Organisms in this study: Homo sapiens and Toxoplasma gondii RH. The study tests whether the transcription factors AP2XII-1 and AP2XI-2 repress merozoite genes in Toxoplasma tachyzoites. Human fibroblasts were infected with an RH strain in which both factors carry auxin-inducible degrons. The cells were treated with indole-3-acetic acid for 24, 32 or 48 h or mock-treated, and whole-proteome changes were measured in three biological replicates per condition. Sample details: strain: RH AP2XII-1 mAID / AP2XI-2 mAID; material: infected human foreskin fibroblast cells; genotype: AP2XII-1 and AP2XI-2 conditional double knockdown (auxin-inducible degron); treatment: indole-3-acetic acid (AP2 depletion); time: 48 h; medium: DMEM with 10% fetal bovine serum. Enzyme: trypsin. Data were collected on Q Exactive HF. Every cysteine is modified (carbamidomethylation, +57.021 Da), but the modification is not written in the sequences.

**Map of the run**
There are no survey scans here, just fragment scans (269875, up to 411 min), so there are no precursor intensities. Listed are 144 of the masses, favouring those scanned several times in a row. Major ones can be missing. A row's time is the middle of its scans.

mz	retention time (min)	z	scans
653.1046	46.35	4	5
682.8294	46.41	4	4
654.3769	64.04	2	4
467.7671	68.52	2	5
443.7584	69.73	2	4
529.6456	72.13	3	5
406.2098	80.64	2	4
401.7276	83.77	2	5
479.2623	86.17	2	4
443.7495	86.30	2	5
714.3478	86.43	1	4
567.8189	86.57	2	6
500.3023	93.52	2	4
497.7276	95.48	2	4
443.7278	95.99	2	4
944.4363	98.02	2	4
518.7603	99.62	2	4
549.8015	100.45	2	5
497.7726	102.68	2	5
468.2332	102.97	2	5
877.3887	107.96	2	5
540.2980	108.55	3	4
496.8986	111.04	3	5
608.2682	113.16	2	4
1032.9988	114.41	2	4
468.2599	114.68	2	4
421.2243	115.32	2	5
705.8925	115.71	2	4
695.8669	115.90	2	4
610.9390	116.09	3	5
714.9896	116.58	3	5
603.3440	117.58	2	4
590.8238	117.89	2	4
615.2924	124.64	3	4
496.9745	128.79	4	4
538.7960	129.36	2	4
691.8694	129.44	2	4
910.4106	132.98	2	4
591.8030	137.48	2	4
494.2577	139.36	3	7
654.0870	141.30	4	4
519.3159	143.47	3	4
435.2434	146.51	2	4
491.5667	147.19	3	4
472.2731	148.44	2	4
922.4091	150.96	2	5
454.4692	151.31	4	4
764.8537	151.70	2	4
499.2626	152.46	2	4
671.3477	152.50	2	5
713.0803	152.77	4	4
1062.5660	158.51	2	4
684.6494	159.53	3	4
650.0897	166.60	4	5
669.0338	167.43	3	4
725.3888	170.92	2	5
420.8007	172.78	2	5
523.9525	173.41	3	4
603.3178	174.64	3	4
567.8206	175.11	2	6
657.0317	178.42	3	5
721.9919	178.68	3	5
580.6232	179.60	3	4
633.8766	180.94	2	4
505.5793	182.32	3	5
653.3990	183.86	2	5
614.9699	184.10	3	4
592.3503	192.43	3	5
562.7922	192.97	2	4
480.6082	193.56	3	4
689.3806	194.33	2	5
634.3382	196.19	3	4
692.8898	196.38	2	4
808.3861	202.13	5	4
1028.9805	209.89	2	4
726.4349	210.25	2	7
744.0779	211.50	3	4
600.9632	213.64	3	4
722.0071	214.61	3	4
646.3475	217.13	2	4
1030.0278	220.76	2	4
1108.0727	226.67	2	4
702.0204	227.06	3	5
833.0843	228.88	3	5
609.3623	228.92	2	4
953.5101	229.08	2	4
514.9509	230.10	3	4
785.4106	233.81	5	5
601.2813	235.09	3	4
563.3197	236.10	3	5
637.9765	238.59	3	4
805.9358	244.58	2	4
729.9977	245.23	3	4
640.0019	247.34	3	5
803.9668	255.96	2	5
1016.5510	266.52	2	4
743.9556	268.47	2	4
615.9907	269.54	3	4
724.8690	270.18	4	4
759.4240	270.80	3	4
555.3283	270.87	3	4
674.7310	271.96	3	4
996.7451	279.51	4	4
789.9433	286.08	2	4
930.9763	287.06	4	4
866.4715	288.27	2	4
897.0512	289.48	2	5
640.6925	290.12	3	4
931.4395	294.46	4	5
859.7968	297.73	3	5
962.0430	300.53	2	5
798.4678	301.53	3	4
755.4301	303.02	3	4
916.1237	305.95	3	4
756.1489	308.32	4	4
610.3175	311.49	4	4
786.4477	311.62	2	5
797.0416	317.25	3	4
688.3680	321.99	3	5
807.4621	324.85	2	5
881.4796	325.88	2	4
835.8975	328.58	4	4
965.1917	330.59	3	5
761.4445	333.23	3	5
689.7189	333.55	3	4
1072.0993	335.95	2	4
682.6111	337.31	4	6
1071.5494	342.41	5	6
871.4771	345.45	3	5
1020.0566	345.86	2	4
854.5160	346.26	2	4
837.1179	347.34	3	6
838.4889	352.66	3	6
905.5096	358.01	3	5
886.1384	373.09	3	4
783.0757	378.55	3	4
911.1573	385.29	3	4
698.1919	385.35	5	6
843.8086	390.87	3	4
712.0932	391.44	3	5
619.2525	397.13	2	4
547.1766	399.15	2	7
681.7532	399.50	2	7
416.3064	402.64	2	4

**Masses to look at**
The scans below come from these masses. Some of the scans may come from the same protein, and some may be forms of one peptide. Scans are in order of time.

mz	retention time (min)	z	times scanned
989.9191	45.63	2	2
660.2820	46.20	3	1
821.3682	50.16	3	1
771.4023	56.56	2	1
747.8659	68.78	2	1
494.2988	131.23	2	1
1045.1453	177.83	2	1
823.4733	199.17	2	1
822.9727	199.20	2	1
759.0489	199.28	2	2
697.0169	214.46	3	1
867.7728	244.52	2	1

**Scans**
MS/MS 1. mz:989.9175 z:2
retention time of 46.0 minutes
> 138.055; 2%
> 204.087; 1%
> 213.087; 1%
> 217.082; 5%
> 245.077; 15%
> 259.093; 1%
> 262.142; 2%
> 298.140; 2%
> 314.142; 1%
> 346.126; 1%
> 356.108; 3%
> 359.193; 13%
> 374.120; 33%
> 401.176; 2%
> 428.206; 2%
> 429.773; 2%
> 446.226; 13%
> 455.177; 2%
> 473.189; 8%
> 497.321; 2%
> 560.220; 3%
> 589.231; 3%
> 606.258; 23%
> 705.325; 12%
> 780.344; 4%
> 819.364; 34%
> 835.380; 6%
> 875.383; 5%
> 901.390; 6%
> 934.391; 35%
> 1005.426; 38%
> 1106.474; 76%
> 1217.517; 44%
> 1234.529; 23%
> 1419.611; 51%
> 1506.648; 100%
Best candidate: DEEVSGQQTADNVCSPDK - 0.99
Fragment annotation: 1506.648 -> y14+ | 1106.474 -> y10+ | 1419.611 -> y13+ | 1217.517 -> y11-NH3+ | 1005.426 -> y9+ | 934.391 -> y8+ | 819.364 -> y7+ | 374.120 -> b3+ | 1234.529 -> y11+ | 606.258 -> y5+ | 245.077 -> b2+ | 359.193 -> y3+ | 446.226 -> y4+ | 705.325 -> y6+ | 473.189 -> b4+ | 217.082 -> a2+ | 560.220 -> b5+ | 356.108 -> b3-H2O+ | 589.231 -> y5-NH3+ | 455.177 -> b4-H2O+ | 401.176 -> SGQQ internal | 262.142 -> y2+ | 428.206 -> y4-H2O+ | 259.093 -> EE internal | 346.126 -> a3+ | 213.087 -> PD internal

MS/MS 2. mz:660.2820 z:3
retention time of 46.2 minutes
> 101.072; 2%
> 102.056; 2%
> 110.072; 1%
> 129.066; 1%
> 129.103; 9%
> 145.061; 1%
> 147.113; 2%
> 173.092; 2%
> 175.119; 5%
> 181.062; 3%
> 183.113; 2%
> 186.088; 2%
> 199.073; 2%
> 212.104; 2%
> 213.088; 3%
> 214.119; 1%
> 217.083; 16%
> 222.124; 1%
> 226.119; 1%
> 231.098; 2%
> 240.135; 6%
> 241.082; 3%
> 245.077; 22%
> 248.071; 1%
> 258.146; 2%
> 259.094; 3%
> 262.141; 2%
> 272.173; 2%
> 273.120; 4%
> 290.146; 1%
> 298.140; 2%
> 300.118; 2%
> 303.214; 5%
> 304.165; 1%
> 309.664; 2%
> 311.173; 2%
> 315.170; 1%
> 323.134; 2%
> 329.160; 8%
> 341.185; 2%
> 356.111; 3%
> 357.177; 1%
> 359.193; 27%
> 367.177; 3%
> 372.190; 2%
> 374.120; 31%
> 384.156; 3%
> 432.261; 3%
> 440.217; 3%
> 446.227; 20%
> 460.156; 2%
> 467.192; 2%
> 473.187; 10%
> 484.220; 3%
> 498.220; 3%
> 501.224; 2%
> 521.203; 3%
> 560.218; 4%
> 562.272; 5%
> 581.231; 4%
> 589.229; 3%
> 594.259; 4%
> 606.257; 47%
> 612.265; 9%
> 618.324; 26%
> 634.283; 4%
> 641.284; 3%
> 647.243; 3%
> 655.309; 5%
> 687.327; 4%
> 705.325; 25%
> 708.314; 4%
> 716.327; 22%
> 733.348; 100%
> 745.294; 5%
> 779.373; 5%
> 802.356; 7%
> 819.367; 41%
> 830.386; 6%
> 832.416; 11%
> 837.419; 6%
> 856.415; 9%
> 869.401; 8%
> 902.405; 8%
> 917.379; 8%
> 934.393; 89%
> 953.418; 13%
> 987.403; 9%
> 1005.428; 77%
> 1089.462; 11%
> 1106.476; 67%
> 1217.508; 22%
The same neutral mass as scan 1, at another charge and at about the same time. The peaks in common include that scan's y3+, y4+, y5+, y6+, y7+, y8+, y9+ and y10+.
Best candidate: DEEVSGQQTADNVCSPDK - 0.99
Fragment annotation: 934.393 -> y8+ | 1005.428 -> y9+ | 1106.476 -> y10+ | 606.257 -> y5+ | 819.367 -> y7+ | 374.120 -> b3+ | 359.193 -> y3+ | 705.325 -> y6+ | 1217.508 -> y11-NH3+ | 245.077 -> b2+ | 446.227 -> y4+ | 217.083 -> a2+ | 1089.462 -> y10-NH3+ | 473.187 -> b4+ | 129.103 -> y1-H2O+ | 917.379 -> y8-NH3+ | 745.294 -> b7+ | 273.120 -> SGQ internal | 560.218 -> b5+ | 356.111 -> b3-H2O+ | 259.094 -> EE internal | 589.229 -> y5-NH3+ | 213.088 -> PD internal | 241.082 -> EE-H2O internal | 372.190 -> VSGQ internal | 341.185 -> y3-H2O+ | 186.088 -> GQ internal | 300.118 -> SPD internal | 173.092 -> TA internal | 262.141 -> y2+ | 102.056 -> Imm-E | 231.098 -> EE-CO internal | 147.113 -> y1+ | 101.072 -> Imm-Q | 145.061 -> SG internal | 214.119 -> NV internal | 248.071 -> CS internal

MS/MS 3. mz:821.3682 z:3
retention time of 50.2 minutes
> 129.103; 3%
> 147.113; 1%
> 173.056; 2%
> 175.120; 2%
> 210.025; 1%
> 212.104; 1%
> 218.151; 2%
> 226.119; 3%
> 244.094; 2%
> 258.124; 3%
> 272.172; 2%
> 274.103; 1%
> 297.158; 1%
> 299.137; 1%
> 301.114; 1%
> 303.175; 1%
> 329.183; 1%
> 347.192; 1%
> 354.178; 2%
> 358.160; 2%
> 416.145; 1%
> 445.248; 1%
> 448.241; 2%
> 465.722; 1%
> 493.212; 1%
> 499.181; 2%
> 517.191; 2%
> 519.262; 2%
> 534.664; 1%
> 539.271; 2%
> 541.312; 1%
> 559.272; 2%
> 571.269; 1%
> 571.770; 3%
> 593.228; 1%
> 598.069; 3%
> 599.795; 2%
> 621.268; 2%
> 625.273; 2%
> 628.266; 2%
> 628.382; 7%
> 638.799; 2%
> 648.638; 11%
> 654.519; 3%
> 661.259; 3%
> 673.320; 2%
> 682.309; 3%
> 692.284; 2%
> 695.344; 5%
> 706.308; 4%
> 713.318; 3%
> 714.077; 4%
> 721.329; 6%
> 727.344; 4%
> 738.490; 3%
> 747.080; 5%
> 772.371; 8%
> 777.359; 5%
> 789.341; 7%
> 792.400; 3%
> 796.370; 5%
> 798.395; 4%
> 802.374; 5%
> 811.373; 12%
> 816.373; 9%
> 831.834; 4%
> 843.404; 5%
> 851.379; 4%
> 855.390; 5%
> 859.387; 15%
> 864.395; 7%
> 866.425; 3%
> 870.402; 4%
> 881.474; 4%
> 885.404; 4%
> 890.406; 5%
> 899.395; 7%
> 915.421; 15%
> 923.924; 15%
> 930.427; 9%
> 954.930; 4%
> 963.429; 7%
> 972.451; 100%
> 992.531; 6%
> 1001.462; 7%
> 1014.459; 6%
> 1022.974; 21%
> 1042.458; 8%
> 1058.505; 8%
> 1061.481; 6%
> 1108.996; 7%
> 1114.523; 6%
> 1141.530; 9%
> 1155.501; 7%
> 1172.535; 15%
Best candidate: DGAGDTPQQNAEGERDLEETEAK picked at isotope +2 - 0.99
Fragment annotation: 972.451 -> y17++ | 1022.974 -> y18++ | 923.924 -> y16++ | 915.421 -> y16-NH3++ | 1108.996 -> y20++ | 1014.459 -> y18-NH3++ | 851.379 -> y15-NH3++ | 129.103 -> y1-H2O+ | 517.191 -> b6+ | 244.094 -> b3+ | 499.181 -> b6-H2O+ | 448.241 -> y4+ | 638.799 -> y11++ | 358.160 -> DLE internal | 354.178 -> PQQ internal | 173.056 -> b2+ | 218.151 -> y2+ | 559.272 -> y5-H2O+ | 347.192 -> y3+ | 274.103 -> GDT internal | 147.113 -> y1+ | 329.183 -> y3-H2O+ | 416.145 -> b5+ | 301.114 -> b4+

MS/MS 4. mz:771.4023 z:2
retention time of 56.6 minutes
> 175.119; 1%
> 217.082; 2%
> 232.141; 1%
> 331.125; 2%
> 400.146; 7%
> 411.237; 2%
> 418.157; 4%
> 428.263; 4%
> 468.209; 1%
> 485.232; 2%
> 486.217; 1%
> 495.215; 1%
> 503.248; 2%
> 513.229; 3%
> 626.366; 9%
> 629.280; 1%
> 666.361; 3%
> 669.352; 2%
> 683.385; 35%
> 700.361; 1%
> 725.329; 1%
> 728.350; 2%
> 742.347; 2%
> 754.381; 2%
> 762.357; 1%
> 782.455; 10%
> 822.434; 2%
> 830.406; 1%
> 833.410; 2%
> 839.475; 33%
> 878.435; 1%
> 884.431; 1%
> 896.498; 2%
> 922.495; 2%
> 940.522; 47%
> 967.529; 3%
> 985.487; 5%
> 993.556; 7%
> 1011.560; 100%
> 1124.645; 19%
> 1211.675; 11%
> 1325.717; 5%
Best candidate: SENSIATGVGPTPVGR - 0.99
Fragment annotation: 1011.560 -> y11+ | 940.522 -> y10+ | 683.385 -> y7+ | 839.475 -> y9+ | 1124.645 -> y12+ | 1211.675 -> y13+ | 782.455 -> y8+ | 626.366 -> y6+ | 400.146 -> b4-H2O+ | 993.556 -> y11-H2O+ | 1325.717 -> y14+ | 428.263 -> y4+ | 418.157 -> b4+ | 666.361 -> y7-NH3+ | 513.229 -> b5-H2O+ | 217.082 -> b2+ | 331.125 -> b3+ | 411.237 -> y4-NH3+ | 232.141 -> y2+ | 175.119 -> y1+

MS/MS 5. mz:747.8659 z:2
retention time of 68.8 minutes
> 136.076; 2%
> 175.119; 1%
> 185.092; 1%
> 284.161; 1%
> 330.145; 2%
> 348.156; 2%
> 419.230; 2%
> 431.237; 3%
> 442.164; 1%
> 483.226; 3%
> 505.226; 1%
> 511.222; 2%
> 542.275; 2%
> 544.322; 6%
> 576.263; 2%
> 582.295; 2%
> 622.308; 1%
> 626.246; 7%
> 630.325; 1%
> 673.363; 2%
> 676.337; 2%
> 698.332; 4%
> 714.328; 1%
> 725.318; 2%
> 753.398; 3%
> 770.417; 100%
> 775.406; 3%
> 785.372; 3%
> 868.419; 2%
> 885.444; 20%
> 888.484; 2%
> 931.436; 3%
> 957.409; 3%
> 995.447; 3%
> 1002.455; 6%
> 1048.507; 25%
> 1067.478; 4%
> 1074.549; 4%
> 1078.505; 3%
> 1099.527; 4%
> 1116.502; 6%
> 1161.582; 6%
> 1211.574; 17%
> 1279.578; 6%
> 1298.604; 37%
Best candidate: VPSYYDPEIGGAAR - 0.99
Fragment annotation: 770.417 -> y8+ | 1298.604 -> y12+ | 1048.507 -> y10+ | 885.444 -> y9+ | 1211.574 -> y11+ | 626.246 -> PSYYD internal | 544.322 -> y6+ | 698.332 -> y13++ | 753.398 -> y8-NH3+ | 431.237 -> y5+ | 348.156 -> PSY internal | 330.145 -> PSY-H2O internal | 673.363 -> y7+ | 868.419 -> y9-NH3+ | 725.318 -> b6+ | 136.076 -> Imm-Y | 511.222 -> PSYY internal | 185.092 -> PS internal | 284.161 -> b3+ | 442.164 -> YYD internal | 175.119 -> y1+

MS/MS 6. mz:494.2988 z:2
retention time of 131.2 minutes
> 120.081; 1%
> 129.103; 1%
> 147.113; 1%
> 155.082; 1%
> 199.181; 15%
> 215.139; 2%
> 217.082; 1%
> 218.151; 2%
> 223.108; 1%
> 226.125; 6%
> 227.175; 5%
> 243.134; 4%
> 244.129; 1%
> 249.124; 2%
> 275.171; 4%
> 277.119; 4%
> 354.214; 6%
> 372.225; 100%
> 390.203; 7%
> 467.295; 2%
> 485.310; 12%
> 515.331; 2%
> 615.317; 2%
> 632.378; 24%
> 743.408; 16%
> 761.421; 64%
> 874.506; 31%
Best candidate: ILEFLPGAK - 0.99
Fragment annotation: 372.225 -> y4+ | 761.421 -> y7+ | 874.506 -> y8+ | 632.378 -> y6+ | 743.408 -> y7-H2O+ | 199.181 -> a2+ | 485.310 -> y5+ | 390.203 -> LEF internal | 354.214 -> y4-H2O+ | 227.175 -> b2+ | 277.119 -> EF internal | 243.134 -> LE internal | 275.171 -> y3+ | 249.124 -> EF-CO internal | 215.139 -> LE-CO internal | 218.151 -> y2+ | 155.082 -> PG internal | 120.081 -> Imm-F | 147.113 -> y1+ | 129.103 -> y1-H2O+

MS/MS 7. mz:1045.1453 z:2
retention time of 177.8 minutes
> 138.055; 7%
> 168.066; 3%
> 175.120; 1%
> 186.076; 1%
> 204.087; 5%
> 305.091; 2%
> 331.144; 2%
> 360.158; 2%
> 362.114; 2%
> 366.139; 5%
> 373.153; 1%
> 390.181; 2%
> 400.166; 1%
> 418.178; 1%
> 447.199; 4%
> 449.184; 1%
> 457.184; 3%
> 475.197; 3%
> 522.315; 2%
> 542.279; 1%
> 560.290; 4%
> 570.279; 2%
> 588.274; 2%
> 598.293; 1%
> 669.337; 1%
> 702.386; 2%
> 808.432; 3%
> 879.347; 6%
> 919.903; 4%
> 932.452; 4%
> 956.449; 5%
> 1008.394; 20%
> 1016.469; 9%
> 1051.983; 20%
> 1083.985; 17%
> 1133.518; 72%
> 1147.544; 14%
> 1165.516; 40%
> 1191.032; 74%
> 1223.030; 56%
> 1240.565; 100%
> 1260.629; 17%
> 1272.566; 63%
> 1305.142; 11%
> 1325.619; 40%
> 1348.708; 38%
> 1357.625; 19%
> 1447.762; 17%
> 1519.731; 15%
Best candidate: unidentified

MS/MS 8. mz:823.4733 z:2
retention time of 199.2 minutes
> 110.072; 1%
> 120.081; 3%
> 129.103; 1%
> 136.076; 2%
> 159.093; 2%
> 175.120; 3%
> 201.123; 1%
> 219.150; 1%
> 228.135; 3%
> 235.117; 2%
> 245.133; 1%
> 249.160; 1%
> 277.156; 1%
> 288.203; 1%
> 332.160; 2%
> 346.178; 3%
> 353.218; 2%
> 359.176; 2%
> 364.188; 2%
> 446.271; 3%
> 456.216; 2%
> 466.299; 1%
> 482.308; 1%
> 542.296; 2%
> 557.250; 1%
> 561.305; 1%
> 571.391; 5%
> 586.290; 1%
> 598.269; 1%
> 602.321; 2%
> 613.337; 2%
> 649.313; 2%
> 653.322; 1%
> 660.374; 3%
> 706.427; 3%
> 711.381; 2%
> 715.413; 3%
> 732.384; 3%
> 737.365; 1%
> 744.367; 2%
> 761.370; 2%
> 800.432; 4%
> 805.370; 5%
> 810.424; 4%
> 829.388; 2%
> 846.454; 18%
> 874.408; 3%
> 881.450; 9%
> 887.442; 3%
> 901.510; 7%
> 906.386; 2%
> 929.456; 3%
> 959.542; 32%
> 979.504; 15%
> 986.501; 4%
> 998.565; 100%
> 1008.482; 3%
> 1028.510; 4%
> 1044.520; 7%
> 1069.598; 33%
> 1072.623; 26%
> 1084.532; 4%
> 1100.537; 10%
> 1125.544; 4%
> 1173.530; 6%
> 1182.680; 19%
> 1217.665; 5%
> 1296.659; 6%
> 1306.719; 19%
Best candidate: LYSVLAPGASDVALLR picked at isotope +1 - 0.99
Fragment annotation: 998.565 -> y10+ | 1069.598 -> y11+ | 1182.680 -> y12+ | 901.510 -> y9+ | 571.391 -> y5+ | 175.120 -> y1+ | 346.178 -> b3-H2O+ | 136.076 -> Imm-Y | 364.188 -> b3+ | 249.160 -> a2+ | 277.156 -> b2+ | 288.203 -> y2+

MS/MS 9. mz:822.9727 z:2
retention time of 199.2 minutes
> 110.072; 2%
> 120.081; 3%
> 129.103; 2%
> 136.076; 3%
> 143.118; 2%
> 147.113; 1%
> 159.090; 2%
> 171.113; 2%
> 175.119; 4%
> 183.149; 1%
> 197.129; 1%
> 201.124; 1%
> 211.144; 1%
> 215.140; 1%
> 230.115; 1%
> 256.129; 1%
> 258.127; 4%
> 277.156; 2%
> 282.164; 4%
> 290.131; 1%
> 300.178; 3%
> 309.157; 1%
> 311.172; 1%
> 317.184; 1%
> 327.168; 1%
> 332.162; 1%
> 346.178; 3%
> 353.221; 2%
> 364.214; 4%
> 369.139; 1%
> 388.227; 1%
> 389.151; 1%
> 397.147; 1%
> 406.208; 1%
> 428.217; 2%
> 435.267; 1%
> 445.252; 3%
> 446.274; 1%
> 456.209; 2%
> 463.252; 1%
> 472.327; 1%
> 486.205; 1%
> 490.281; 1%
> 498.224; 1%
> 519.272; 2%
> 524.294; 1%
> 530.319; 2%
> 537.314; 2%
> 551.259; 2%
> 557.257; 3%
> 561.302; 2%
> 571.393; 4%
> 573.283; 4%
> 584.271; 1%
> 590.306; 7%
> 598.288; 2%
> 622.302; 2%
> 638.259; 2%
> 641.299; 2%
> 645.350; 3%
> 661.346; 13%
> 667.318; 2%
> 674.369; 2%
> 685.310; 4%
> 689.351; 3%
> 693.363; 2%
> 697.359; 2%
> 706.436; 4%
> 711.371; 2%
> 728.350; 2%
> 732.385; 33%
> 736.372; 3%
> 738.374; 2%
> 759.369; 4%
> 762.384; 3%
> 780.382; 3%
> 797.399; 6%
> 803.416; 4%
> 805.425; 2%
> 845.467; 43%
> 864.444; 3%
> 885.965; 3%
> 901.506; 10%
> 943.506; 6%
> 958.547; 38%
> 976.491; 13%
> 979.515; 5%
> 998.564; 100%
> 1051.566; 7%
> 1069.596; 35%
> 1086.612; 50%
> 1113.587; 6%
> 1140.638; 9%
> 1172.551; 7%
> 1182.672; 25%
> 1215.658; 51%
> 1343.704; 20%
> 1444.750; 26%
Best candidate: LYSVLAPGASDVALLR - 0.99
Fragment annotation: 998.564 -> y10+ | 1069.596 -> y11+ | 1182.672 -> y12+ | 901.506 -> y9+ | 571.393 -> y5+ | 175.119 -> y1+ | 346.178 -> b3-H2O+ | 136.076 -> Imm-Y | 445.252 -> b4-H2O+ | 277.156 -> b2+ | 463.252 -> b4+ | 472.327 -> y4+

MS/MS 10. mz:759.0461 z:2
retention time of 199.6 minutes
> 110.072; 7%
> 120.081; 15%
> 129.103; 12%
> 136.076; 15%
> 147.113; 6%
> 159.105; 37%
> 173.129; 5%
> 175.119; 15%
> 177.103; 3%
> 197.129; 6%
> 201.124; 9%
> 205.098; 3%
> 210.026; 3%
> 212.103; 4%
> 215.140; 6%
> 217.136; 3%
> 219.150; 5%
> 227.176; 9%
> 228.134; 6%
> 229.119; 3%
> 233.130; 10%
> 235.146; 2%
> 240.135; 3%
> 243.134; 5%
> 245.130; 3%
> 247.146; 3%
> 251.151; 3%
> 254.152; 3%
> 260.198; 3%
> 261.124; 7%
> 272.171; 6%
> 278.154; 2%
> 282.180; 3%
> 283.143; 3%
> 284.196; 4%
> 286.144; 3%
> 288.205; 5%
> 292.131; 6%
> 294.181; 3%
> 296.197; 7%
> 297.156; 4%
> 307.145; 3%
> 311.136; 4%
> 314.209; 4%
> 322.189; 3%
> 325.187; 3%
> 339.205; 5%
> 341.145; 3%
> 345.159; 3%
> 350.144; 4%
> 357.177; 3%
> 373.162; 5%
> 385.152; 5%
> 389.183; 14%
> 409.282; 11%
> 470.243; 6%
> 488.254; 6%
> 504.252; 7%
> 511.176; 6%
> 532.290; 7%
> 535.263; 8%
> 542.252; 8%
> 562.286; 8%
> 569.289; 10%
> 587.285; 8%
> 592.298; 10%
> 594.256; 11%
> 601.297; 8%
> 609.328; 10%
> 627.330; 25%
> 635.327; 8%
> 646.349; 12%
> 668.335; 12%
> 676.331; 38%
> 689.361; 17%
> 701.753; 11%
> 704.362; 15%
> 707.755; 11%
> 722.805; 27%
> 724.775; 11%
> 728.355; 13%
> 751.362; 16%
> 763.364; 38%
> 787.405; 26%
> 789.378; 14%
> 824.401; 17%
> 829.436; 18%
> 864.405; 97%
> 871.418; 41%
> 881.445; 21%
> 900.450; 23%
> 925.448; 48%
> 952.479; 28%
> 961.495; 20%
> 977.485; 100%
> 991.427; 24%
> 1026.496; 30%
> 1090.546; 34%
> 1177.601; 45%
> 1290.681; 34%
Best candidate: unassigned

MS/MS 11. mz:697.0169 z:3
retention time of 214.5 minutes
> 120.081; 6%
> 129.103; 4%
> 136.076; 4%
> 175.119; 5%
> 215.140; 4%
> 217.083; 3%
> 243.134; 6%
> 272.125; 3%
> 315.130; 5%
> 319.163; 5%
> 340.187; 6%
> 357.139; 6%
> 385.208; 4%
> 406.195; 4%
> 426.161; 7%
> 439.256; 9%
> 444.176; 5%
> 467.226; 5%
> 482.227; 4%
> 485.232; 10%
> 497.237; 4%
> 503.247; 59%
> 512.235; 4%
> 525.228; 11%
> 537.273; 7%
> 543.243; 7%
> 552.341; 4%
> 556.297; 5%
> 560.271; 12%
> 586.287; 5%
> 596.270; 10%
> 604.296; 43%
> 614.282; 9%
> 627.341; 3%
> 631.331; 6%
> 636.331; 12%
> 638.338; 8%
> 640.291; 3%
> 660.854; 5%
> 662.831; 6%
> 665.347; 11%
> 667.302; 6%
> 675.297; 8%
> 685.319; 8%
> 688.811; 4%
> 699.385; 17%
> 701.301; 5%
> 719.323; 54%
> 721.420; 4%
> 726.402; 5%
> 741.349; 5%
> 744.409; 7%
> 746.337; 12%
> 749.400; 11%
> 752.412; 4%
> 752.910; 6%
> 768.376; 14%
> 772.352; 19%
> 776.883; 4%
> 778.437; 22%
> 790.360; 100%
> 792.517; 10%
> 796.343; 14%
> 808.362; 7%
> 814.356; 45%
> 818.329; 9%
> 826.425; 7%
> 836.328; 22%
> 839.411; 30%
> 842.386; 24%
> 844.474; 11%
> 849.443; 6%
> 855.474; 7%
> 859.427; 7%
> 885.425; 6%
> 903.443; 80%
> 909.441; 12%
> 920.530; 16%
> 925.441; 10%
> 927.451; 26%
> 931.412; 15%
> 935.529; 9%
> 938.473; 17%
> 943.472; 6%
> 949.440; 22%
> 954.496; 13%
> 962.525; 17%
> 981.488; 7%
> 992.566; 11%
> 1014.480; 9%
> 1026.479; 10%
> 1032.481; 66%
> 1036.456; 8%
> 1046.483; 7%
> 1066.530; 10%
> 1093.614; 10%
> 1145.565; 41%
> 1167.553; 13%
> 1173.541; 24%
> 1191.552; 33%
Best candidate: VTDSPNASALYEPHATFLR - 0.30
Fragment annotation: 772.352 -> b8+ | 596.270 -> b6-H2O+ | 614.282 -> b6+ | 685.319 -> b7+ | 667.302 -> b7-H2O+ | 120.081 -> Imm-F | 175.119 -> y1+ | 726.402 -> y6-H2O+ | 586.287 -> a6+ | 136.076 -> Imm-Y | 482.227 -> b5-H2O+

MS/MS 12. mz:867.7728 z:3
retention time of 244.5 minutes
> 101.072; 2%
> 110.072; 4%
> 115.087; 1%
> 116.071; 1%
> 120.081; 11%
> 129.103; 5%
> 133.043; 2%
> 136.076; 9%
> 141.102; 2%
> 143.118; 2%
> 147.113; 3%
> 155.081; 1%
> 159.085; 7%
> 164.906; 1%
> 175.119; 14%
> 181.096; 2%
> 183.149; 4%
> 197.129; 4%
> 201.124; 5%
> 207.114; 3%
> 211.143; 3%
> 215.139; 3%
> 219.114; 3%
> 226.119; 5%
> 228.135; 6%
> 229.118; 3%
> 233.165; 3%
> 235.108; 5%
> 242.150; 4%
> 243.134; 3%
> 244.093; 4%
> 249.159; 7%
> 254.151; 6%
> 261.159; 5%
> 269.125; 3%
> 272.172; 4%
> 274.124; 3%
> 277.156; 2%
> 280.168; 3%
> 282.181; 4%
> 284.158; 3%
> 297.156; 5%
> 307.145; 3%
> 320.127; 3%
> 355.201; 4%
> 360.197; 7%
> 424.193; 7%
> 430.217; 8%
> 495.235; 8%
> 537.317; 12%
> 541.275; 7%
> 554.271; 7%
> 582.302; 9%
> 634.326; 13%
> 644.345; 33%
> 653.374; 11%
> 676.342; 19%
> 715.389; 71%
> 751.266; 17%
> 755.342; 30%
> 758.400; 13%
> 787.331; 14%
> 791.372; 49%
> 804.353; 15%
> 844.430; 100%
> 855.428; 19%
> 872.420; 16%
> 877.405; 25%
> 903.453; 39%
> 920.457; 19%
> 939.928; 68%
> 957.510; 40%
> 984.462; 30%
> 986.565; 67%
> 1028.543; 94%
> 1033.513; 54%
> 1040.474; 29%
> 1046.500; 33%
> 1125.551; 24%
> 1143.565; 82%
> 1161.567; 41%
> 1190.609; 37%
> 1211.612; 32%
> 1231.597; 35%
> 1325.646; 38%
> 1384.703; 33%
Best candidate: ATVALFDHEQVNLQELDLCIDR picked at isotope +2 - 0.85
Fragment annotation: 1143.565 -> y9-H2O+ | 1033.513 -> y8+ | 791.372 -> y6+ | 1161.567 -> y9+ | 1325.646 -> b12+ | 1211.612 -> b11+ | 984.462 -> b9+ | 676.342 -> y5+ | 855.428 -> b8+ | 175.119 -> y1+ | 120.081 -> Imm-F | 254.151 -> b3-H2O+ | 110.072 -> Imm-H | 133.043 -> Imm-C(cam) | 101.072 -> Imm-Q | 155.081 -> b2-H2O+

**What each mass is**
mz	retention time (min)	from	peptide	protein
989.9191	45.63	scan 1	DEEVSGQQTADNVCSPDK	SAG-related sequence SRS22I (A0A7J6K7T7)
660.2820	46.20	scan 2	DEEVSGQQTADNVCSPDK	SAG-related sequence SRS22I (A0A7J6K7T7)
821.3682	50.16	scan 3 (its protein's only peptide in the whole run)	DGAGDTPQQNAEGERDLEETEAK picked at isotope +2	Uncharacterized protein (V4ZD26) (rests on one peptide)
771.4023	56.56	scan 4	SENSIATGVGPTPVGR	Nmda receptor glutamate-binding chain (B6KA35)
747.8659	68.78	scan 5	VPSYYDPEIGGAAR	Nmda receptor glutamate-binding chain (B6KA35)
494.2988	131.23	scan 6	ILEFLPGAK	SAG-related sequence SRS22I (A0A7J6K7T7)
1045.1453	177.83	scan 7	unknown	-
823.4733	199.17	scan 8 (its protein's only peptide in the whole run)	LYSVLAPGASDVALLR picked at isotope +1	Uncharacterized protein (V4ZD26) (rests on one peptide)
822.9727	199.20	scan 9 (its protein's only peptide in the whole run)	LYSVLAPGASDVALLR	Uncharacterized protein (V4ZD26) (rests on one peptide)
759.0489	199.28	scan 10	unknown	-
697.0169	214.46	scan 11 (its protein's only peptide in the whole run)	VTDSPNASALYEPHATFLR (only a guess)	Uncharacterized protein (A0A0F7V2B8), if the peptide is right (rests on one peptide)
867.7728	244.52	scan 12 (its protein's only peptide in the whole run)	ATVALFDHEQVNLQELDLCIDR picked at isotope +2	Uncharacterized protein (V4ZD26) (rests on one peptide)

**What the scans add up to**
- Scans 1, 2 and 6: 2 peptides of SAG-related sequence SRS22I (TGRH88_031990, A0A7J6K7T7, Toxoplasma gondii). These scans cover residues 47-64 and 108-116 of its 202 residues.
- Scans 3, 8, 9 and 12: 3 peptides of Uncharacterized protein (BN1205_049170, V4ZD26, Toxoplasma gondii). These scans cover residues 243-265, 427-442 and 663-684 of its 939 residues.
- Scans 4 and 5: 2 peptides of Nmda receptor glutamate-binding chain (BN1205_093700, B6KA35, Toxoplasma gondii). These scans cover residues 5-34 of its 265 residues.